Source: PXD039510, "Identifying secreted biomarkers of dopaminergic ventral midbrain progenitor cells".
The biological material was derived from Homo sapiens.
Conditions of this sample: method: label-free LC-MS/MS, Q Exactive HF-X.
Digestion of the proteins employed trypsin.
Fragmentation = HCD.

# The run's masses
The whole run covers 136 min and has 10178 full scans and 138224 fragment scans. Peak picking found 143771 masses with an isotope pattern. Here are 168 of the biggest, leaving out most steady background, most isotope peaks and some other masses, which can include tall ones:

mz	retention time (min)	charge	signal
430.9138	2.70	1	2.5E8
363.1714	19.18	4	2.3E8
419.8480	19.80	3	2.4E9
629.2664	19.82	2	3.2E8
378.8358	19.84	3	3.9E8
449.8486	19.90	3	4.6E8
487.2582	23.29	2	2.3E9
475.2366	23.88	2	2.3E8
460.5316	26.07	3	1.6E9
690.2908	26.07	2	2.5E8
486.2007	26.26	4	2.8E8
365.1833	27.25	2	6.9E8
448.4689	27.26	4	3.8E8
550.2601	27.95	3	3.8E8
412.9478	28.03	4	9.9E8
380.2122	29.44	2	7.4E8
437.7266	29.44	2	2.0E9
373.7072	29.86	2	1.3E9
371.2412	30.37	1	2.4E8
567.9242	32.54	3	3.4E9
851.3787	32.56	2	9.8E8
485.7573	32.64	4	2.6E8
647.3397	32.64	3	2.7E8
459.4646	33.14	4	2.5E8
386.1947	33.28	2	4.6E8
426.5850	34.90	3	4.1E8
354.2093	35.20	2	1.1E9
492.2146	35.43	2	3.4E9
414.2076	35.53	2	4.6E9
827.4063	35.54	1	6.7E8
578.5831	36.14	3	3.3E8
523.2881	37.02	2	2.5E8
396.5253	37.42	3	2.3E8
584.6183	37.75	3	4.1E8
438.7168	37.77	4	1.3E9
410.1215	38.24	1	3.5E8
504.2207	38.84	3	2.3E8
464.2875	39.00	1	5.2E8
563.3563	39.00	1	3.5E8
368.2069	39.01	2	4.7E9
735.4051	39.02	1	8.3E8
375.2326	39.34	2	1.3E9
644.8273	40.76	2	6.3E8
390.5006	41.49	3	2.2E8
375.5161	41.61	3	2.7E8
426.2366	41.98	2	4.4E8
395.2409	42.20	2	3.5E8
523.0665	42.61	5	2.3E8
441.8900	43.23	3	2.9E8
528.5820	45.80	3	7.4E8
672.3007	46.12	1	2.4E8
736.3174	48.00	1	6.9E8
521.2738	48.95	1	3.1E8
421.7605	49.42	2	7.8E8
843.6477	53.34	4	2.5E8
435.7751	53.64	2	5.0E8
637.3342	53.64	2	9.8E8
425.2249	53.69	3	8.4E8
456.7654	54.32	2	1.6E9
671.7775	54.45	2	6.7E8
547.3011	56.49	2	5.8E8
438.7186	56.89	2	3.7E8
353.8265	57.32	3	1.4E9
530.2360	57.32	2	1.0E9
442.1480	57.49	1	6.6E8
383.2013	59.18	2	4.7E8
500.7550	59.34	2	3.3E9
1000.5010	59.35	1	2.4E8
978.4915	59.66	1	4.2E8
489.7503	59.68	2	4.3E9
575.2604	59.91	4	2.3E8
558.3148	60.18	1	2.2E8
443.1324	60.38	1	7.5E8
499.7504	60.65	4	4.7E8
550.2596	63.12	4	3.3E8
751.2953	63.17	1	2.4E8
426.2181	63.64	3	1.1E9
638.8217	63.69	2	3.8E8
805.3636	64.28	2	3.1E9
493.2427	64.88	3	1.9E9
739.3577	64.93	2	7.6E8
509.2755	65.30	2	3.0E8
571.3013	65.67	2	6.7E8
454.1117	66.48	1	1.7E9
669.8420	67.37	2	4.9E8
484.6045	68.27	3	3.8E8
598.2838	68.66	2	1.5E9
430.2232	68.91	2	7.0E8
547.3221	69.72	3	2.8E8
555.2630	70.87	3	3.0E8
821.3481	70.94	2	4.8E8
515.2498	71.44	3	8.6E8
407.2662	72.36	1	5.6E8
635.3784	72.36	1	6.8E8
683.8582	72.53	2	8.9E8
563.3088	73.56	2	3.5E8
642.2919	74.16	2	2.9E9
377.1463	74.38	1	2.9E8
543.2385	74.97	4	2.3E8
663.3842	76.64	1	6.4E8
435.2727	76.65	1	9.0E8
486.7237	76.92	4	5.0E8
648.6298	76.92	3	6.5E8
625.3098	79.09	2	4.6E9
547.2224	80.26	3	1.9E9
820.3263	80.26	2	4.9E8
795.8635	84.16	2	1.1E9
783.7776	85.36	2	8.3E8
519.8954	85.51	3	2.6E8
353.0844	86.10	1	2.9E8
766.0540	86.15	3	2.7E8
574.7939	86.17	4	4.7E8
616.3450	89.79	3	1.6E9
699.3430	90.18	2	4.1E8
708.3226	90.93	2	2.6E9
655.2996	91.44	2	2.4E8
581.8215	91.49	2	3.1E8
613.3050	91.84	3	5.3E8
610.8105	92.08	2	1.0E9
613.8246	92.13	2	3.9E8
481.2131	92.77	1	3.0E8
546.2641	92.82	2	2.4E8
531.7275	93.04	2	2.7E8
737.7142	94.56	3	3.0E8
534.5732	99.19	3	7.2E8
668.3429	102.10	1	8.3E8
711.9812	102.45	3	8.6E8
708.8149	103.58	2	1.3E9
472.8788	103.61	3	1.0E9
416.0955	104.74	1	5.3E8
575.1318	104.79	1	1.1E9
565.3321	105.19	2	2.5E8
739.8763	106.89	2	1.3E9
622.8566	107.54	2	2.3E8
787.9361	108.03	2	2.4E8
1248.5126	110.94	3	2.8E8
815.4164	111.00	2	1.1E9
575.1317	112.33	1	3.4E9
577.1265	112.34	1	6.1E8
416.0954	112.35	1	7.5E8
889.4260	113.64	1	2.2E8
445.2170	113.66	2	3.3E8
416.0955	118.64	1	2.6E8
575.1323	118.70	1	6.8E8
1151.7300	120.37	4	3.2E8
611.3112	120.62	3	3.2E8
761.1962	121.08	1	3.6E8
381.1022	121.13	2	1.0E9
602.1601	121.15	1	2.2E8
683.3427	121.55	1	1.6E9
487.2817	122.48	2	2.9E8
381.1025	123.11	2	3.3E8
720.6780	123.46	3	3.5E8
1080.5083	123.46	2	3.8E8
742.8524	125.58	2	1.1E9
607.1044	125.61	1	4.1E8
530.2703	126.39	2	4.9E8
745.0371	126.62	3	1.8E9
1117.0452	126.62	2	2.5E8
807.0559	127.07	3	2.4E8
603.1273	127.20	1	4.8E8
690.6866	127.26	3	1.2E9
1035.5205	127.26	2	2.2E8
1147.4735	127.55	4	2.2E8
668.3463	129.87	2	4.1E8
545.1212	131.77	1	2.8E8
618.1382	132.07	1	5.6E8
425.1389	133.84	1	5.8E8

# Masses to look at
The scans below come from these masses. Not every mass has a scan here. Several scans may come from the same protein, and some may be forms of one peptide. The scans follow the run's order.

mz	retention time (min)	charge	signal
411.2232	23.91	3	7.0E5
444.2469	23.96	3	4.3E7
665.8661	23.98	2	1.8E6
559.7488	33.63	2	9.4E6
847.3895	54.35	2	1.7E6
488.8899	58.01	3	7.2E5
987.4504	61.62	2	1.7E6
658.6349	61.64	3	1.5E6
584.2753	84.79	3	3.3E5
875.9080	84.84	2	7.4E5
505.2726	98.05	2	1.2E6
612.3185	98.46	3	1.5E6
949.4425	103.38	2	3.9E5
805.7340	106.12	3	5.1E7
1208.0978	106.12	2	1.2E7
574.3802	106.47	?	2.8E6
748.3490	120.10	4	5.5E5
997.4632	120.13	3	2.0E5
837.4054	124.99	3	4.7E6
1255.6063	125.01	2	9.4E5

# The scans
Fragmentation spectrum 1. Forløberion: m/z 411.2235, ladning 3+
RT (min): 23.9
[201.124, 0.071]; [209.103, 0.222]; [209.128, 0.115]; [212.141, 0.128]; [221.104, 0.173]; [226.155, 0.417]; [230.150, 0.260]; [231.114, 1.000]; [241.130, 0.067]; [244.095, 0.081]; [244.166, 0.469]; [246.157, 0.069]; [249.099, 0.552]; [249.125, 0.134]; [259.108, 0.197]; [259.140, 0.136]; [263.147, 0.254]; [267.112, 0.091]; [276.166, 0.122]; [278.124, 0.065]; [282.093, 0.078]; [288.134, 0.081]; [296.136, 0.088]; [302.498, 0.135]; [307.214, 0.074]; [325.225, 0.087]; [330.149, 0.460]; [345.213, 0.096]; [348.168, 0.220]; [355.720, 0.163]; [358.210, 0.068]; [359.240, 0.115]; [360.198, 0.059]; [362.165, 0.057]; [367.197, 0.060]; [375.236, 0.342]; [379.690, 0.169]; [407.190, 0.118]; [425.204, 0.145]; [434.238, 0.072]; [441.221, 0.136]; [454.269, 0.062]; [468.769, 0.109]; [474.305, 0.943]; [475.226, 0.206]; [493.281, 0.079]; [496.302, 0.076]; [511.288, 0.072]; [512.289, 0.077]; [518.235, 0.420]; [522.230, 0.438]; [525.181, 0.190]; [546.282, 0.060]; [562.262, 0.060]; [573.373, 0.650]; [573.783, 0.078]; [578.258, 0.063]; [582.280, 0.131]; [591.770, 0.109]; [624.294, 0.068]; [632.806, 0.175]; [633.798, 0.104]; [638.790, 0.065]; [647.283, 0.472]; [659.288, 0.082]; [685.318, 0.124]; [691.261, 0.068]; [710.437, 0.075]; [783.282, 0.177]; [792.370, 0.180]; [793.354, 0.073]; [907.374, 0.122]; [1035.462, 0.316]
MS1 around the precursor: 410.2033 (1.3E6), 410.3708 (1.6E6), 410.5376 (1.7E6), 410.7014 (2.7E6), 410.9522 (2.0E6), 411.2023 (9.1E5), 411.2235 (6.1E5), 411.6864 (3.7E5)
Fragment ions:
276.166	y2
375.236	y3
474.305	y4
573.373	y5
710.437	y6
355.720	y6++
468.769	y8++
512.289	y9++
209.103	b2
296.136	b3
522.230	b5
659.288	b6
330.149	b6++
379.690	b7++
259.140	y2-NH3
358.210	y3-NH3
278.124	b3-H2O
Possible identities:
1) HASPEHVVVTR, almost certain, 99%

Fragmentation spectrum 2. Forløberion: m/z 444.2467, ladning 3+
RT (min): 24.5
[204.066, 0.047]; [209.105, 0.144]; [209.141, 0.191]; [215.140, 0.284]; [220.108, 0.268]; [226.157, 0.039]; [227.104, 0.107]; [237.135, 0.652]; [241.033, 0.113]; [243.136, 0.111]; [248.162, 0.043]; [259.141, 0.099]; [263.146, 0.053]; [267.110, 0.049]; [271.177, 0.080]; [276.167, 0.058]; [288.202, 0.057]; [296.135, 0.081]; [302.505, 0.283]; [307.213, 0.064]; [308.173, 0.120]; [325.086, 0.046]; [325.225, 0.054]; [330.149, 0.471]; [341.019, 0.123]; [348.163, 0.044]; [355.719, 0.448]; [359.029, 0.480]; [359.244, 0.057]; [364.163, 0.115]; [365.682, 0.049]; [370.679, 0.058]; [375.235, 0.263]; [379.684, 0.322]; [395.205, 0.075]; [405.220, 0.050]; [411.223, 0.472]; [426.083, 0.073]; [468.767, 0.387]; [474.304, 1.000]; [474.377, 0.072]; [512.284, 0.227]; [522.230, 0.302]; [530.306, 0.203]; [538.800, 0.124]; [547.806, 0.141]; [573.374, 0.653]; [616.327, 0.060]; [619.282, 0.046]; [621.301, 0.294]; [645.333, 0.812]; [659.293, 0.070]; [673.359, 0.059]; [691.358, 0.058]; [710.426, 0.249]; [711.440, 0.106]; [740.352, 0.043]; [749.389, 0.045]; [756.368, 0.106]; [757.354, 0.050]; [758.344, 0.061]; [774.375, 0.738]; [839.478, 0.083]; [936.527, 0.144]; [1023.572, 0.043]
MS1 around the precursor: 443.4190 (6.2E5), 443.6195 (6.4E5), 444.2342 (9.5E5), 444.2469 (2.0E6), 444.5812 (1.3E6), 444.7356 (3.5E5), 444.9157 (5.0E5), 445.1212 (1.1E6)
Compared with scan 1, the neutral mass is about 99.07 Da heavier. Shared peaks include scan 1's y2, y3, y4, y5, y6, y6++, y8++ and y9++. Moved by the same mass, divided by the ion's charge: that scan's b2 to 308.173 (b3 here), b3 to 395.205 (b4 here), b5 to 621.301 (b6 here), b6++ to 379.684 (b7++ here).
Fragment ions:
276.167	y2
375.235	y3
474.304	y4
573.374	y5
710.426	y6
355.719	y6++
839.478	y7
936.527	y8
468.767	y8++
1023.572	y9
512.284	y9++
547.806	y10++
616.327	y11++
411.223	y11+++
237.135	b2
308.173	b3
395.205	b4
621.301	b6
379.684	b7++
259.141	y2-NH3
538.800	y10-H2O++
740.352	b7-H2O
370.679	b7-H2O++
209.141	a2
209.105	int HA
227.104	int PE
267.110	int EH
296.135	int HAS
364.163	int PEH
Possible identities:
1) VHASPEHVVVTR, almost certain, 99%

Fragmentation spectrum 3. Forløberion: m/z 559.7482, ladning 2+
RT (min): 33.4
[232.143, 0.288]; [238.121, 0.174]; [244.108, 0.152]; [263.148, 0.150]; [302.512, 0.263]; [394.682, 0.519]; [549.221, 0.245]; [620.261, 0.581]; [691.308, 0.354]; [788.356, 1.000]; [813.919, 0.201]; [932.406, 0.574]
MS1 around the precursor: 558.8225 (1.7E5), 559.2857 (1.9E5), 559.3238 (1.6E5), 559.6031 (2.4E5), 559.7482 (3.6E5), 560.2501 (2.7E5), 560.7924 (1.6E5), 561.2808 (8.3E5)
Fragment ions:
232.143	y2
549.221	y5
620.261	y6
691.308	y7
788.356	y8
394.682	y8++
932.406	y10
244.108	b2
Possible identities:
1) WGSPAASDDGR, almost certain, 99%

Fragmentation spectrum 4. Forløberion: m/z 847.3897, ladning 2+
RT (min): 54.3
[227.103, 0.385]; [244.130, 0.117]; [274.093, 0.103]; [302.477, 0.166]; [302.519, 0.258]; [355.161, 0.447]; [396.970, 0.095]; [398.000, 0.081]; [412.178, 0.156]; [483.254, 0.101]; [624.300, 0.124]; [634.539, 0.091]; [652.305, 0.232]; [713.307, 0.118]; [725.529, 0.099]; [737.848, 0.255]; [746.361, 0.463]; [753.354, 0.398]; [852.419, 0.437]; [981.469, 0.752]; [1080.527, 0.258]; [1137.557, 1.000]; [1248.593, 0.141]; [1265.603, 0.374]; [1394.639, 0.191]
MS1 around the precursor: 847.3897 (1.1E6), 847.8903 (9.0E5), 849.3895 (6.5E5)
Fragment ions:
652.305	y5
753.354	y6
852.419	y7
981.469	y8
1080.527	y9
1137.557	y10
1265.603	y11
1394.639	y12
746.361	y13++
713.307	b7
1248.593	y11-NH3
624.300	y11-H2O++
737.848	y13-NH3++
227.103	int PE
355.161	int PEQ
Possible identities:
1) SDPEQGVEVTGQYER, almost certain, 99%

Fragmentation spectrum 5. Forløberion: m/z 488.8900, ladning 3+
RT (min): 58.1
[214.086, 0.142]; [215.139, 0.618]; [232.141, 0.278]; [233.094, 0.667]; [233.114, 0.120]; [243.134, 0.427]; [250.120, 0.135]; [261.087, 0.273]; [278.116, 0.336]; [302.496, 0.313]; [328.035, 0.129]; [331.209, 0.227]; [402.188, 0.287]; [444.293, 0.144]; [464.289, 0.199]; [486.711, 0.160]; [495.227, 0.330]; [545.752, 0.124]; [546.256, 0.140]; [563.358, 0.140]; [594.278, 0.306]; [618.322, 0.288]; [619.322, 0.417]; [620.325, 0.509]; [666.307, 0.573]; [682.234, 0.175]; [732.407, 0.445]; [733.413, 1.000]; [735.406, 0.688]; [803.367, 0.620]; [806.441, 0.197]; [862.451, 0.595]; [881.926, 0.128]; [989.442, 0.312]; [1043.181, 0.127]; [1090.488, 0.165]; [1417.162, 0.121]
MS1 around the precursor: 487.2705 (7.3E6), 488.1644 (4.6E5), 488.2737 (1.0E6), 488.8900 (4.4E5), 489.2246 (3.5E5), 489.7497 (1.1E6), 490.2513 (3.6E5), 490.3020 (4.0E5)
Fragment ions:
232.141	y2
331.209	y3
444.293	y4
666.307	y5
803.367	y6
402.188	y6++
989.442	y7
495.227	y7++
1090.488	y8
545.752	y8++
594.278	y9++
278.116	b2
486.711	y7-NH3++
261.087	b2-NH3
250.120	a2
546.256	y8++ isotope
Possible identities:
1) YNPTWHC[Cysteinyl]IVGR, highly likely, 90%

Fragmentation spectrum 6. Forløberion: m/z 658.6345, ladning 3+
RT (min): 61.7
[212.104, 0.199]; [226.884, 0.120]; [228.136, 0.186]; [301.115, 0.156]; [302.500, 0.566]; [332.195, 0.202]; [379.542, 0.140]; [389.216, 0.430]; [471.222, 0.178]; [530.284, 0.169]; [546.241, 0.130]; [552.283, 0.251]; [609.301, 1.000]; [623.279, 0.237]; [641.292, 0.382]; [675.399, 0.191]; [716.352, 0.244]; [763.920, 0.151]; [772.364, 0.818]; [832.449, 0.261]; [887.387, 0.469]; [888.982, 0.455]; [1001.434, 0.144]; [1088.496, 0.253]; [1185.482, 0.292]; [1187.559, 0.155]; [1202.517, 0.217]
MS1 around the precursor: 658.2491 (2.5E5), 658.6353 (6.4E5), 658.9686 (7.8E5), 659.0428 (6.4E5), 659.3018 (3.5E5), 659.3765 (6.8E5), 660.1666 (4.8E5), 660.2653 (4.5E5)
Fragment ions:
332.195	y3
389.216	y4
552.283	y5
609.301	y6
772.364	y7
887.387	y8
1001.434	y9
228.136	b3
471.222	b6
1202.517	b13
641.292	b8-H2O
301.115	int GGDA
Possible identities:
1) IGGDAGTSLNSNDYGYGGQK, highly likely, 90%

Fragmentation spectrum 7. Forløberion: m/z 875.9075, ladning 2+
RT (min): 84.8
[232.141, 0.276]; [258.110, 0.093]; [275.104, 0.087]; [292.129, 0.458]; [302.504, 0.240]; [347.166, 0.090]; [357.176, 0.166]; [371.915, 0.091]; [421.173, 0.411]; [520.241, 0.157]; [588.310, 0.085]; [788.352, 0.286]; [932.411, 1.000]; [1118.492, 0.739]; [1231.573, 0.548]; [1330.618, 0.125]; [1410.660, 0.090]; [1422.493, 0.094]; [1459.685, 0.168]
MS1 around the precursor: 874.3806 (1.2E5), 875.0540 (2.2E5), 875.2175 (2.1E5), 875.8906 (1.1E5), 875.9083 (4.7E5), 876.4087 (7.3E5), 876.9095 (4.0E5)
Against scan 3, this peptide measures about 632.32 Da heavier. Recurring here: that scan's y2, y8 and y10.
Fragment ions:
232.141	y2
347.166	y3
788.352	y8
932.411	y10
1118.492	y11
1231.573	y12
1459.685	y14
292.129	b2
421.173	b3
520.241	b4
275.104	b2-NH3
258.110	int QE
357.176	int QEV
Possible identities:
1) YQEVLWGSPAASDDGR, almost certain, 99%

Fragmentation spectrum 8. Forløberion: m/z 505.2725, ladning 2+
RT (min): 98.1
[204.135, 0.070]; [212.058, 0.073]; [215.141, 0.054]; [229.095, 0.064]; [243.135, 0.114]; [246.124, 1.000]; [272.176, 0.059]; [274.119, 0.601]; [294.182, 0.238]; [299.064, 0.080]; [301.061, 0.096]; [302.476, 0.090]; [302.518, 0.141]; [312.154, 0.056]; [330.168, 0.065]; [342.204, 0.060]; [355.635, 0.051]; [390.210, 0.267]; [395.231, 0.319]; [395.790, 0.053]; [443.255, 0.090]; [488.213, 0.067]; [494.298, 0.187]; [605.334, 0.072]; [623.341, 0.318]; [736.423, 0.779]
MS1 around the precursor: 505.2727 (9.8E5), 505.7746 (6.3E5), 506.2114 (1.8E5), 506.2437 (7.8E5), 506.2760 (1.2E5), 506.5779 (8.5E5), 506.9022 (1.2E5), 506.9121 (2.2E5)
Fragment ions:
294.182	y2
395.231	y3
494.298	y4
623.341	y5
736.423	y6
274.119	b2
605.334	y5-H2O
246.124	a2
215.141	int IE-CO
243.135	int IE
312.154	int EVT-H2O
330.168	int EVT
342.204	int IEV
Possible identities:
1) SWIEVTFK, almost certain, 99%

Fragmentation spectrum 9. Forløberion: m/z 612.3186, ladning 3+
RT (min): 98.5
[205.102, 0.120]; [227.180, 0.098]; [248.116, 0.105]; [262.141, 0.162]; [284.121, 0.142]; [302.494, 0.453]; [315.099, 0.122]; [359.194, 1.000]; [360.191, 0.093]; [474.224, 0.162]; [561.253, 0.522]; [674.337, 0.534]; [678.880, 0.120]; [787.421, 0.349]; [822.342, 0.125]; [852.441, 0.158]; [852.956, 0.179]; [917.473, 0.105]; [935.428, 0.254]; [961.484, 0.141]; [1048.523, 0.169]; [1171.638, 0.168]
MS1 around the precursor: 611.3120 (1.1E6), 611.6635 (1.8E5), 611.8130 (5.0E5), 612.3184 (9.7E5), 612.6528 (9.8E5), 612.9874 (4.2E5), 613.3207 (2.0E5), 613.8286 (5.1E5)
Fragment ions:
262.141	y2
359.194	y3
474.224	y4
561.253	y5
674.337	y6
787.421	y7
1171.638	y11
678.880	y12++
852.441	y15++
822.342	b7
935.428	b8
1048.523	b9
205.102	a2
Possible identities:
1) MTMDK[Carbamidomethyl]TGLLLLSDPDK, about even, 60%
2) MTM[Carbamidomethyl]DKTGLLLLSDPDK, less likely, 10%

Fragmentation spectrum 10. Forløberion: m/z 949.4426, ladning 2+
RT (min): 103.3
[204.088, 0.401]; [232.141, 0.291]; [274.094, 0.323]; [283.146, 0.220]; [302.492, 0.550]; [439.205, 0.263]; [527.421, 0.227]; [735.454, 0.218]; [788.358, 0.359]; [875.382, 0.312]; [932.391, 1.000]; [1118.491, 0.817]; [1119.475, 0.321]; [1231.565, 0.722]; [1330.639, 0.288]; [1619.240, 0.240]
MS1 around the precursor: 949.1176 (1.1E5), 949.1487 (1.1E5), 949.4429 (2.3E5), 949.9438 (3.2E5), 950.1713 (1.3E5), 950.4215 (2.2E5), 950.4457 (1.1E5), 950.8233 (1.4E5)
Relative to scan 7, this peptide measures about 147.07 Da heavier. Shared peaks include scan 7's y2, y8, y10, y11 and y12. Moved by the same mass: scan 7's b2 to 439.205 (b3 here).
Fragment ions:
232.141	y2
788.358	y8
875.382	y9
932.391	y10
1118.491	y11
1231.565	y12
1330.639	y13
439.205	b3
283.146	a2
Possible identities:
1) FYQEVLWGSPAASDDGR, almost certain, 99%

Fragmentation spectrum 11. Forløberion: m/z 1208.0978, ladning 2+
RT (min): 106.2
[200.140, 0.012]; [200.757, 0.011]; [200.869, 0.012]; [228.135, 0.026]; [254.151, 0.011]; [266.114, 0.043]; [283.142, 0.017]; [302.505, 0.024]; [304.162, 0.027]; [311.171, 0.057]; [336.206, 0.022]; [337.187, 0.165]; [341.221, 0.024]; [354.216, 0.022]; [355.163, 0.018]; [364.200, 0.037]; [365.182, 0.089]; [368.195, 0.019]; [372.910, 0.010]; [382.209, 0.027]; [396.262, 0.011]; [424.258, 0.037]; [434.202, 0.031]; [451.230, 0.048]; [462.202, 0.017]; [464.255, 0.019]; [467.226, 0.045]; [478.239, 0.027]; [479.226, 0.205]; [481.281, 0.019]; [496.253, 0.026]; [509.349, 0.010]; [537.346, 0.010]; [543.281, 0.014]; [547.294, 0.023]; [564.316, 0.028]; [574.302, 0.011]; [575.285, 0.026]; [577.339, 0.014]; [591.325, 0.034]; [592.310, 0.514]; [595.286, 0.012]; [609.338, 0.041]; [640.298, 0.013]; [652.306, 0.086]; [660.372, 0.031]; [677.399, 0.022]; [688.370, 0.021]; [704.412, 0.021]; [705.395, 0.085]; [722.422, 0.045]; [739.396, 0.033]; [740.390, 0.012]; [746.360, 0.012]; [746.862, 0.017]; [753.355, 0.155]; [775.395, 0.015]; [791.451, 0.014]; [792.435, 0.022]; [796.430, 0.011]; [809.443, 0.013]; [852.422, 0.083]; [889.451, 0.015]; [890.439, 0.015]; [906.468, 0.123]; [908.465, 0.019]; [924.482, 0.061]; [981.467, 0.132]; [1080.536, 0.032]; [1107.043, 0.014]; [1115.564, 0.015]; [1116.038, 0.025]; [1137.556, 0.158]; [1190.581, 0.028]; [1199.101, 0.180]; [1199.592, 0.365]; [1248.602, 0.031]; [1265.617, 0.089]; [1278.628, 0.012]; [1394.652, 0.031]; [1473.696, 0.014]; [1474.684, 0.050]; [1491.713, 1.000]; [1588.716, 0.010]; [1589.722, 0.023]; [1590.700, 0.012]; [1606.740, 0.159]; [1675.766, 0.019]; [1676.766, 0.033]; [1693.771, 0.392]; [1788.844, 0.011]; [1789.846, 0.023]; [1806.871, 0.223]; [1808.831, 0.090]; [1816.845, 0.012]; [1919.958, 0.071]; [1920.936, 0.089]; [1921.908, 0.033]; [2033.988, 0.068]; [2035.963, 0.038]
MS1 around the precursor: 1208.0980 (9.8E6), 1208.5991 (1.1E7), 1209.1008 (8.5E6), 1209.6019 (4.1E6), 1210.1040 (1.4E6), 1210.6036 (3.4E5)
Against scan 4, the neutral mass is about 721.42 Da heavier. The peaks in common include scan 4's y6, y7, y8, y9, y10, y11, y12 and y13++.
Fragment ions:
304.162	y2
467.226	y3
595.286	y4
652.306	y5
753.355	y6
852.422	y7
981.467	y8
1080.536	y9
1137.556	y10
1265.617	y11
1394.652	y12
1491.713	y13
746.360	y13++
1606.740	y14
1693.771	y15
1806.871	y16
1919.958	y17
2033.988	y18
1115.564	y20++
283.142	b3
382.209	b4
496.253	b5
609.338	b6
722.422	b7
924.482	b9
1278.628	b12
1473.696	y13-H2O
1474.684	y13-NH3
1588.716	y14-H2O
1589.722	y14-NH3
1675.766	y15-H2O
1788.844	y16-H2O
1107.043	y20-NH3++
266.114	b3-NH3
364.200	b4-H2O
365.182	b4-NH3
478.239	b5-H2O
479.226	b5-NH3
591.325	b6-H2O
592.310	b6-NH3
704.412	b7-H2O
705.395	b7-NH3
791.451	b8-H2O
792.435	b8-NH3
906.468	b9-H2O
354.216	a4
1199.101	parent-H2O++
1199.592	parent-NH3++
200.140	int NL-CO
228.135	int NL
254.151	int GPV
311.171	int PVN
341.221	int NLL
355.163	int PEQ
368.195	int GPVN
424.258	int PVNL
640.298	int PEQGVE
746.862	y13++ isotope
1676.766	y15-H2O isotope
1789.846	y16-H2O isotope
Possible identities:
1) QGPVNLLSDPEQGVEVTGQYER, almost certain, 99%

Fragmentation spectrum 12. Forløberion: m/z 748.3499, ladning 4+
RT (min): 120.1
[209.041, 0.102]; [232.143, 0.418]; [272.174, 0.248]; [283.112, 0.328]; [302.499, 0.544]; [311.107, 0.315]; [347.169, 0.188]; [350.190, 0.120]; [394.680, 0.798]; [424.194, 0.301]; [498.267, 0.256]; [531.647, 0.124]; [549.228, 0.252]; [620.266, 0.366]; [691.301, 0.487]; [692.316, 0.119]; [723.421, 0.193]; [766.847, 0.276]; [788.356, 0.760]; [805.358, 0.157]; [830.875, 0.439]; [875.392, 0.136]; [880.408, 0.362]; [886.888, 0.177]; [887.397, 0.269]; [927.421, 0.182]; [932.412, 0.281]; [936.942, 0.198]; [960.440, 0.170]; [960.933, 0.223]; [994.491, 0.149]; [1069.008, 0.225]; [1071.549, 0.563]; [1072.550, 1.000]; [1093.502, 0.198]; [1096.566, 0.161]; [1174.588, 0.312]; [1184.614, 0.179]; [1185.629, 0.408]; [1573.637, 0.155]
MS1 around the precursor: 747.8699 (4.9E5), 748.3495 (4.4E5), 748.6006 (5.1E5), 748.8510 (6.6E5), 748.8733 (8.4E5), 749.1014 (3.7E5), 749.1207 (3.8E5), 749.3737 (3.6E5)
Compared with scan 10, the neutral mass is about 1092.50 Da heavier. Shared peaks include that scan's y2, y8, y9 and y10.
Fragment ions:
232.143	y2
347.169	y3
549.228	y5
620.266	y6
691.301	y7
788.356	y8
394.680	y8++
875.392	y9
932.412	y10
805.358	y15++
886.888	y16++
960.440	y17++
830.875	b15++
880.408	b16++
936.942	b17++
1093.502	b20-NH3++
887.397	y16++ isotope
960.933	y17++ isotope
Possible identities:
1) FSSHVGGTLGQFYQEVLWGSPAASDDGR and a sodium ion in place of a proton (+21.982 Da), position not fixed by the fragments, highly likely, 90%

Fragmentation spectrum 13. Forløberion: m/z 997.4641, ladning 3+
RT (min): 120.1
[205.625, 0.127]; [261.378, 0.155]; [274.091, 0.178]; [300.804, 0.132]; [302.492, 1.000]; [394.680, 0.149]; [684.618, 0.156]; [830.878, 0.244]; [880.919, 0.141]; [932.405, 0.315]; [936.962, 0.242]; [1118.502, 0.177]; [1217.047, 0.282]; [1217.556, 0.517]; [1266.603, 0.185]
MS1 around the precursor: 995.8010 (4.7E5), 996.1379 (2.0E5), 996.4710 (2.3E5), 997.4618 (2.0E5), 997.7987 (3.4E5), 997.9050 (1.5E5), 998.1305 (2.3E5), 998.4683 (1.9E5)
Fragment ions:
394.680	y8++
932.405	y10
1118.502	y11
1217.047	y23++
1266.603	y24++
830.878	b15++
936.962	b17++
1217.556	y23++ isotope
Possible identities:
1) FSSHVGGTLGQFYQEVLWGSPAASDDGR with a sodium ion in place of a proton (+21.982 Da) (unlocalised), about even, 40%

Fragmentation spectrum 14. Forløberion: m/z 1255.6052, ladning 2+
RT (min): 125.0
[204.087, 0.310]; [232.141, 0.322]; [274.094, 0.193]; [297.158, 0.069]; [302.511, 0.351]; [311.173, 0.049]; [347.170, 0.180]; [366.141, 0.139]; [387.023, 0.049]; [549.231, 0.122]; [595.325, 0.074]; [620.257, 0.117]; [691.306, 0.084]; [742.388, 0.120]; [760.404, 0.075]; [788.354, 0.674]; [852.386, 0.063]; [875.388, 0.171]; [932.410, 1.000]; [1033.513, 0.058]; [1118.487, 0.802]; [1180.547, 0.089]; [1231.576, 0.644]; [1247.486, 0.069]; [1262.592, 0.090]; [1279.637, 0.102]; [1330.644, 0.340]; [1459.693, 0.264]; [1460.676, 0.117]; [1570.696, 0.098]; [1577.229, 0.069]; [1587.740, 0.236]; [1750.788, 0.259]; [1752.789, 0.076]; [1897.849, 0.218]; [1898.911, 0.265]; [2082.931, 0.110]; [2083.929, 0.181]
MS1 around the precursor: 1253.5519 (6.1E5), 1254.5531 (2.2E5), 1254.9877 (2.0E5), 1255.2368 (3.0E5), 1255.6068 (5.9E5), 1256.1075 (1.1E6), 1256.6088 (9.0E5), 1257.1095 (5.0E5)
Against scan 10, this peptide measures about 612.33 Da heavier. The peaks in common include that scan's y2, y8, y9, y10, y11, y12 and y13.
Fragment ions:
232.141	y2
347.170	y3
549.231	y5
620.257	y6
691.306	y7
788.354	y8
875.388	y9
932.410	y10
1118.487	y11
1231.576	y12
1330.644	y13
1459.693	y14
1587.740	y15
1750.788	y16
1897.849	y17
2082.931	y19
760.404	b8
1180.547	b11
1279.637	b12
1570.696	y15-NH3
297.158	b4-H2O
595.325	b7-H2O
742.388	b8-H2O
1033.513	b10-H2O
1262.592	b12-NH3
2083.929	y19 isotope
Possible identities:
1) VGGTLGQFYQEVLWGSPAASDDGR, almost certain, 99%

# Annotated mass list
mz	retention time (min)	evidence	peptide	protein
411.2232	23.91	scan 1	HASPEHVVVTR	ITIH4
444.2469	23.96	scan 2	VHASPEHVVVTR	ITIH4
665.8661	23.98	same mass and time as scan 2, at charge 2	VHASPEHVVVTR	ITIH4
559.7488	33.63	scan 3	WGSPAASDDGR	ITIH4
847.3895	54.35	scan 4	SDPEQGVEVTGQYER	ITIH4
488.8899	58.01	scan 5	YNPTWHC[Cysteinyl]IVGR	DYNLL1 (or a close relative)
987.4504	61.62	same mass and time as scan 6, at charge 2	IGGDAGTSLNSNDYGYGGQK	FUBP1
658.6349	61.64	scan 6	IGGDAGTSLNSNDYGYGGQK	FUBP1
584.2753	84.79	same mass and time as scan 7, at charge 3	YQEVLWGSPAASDDGR	ITIH4
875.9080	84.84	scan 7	YQEVLWGSPAASDDGR	ITIH4
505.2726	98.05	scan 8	SWIEVTFK	ITIH4
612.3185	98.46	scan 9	MTMDK[Carbamidomethyl]TGLLLLSDPDK (uncertain)	ITIH4, if the peptide is right
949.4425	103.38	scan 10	FYQEVLWGSPAASDDGR	ITIH4
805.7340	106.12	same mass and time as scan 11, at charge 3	QGPVNLLSDPEQGVEVTGQYER	ITIH4
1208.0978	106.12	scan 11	QGPVNLLSDPEQGVEVTGQYER	ITIH4
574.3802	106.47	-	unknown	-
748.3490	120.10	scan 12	FSSHVGGTLGQFYQEVLWGSPAASDDGR plus a sodium ion in place of a proton (+21.982 Da), site not determined	ITIH4
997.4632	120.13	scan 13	FSSHVGGTLGQFYQEVLWGSPAASDDGR, carrying a sodium ion in place of a proton (+21.982 Da) at an undetermined site (only a guess)	ITIH4, if the peptide is right
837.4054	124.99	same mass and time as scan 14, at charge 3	VGGTLGQFYQEVLWGSPAASDDGR	ITIH4
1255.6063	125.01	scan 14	VGGTLGQFYQEVLWGSPAASDDGR	ITIH4

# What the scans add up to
- Scans 1, 2, 3, 4, 7, 8, 10, 11, 12 and 14: 10 peptides of Inter-alpha-trypsin inhibitor heavy chain H4 (ITIH4, Q14624). These scans cover residues 754-775, 781-788, 794-805 and 867-894 of its 930 residues. Scans 9 and 13 may belong here too.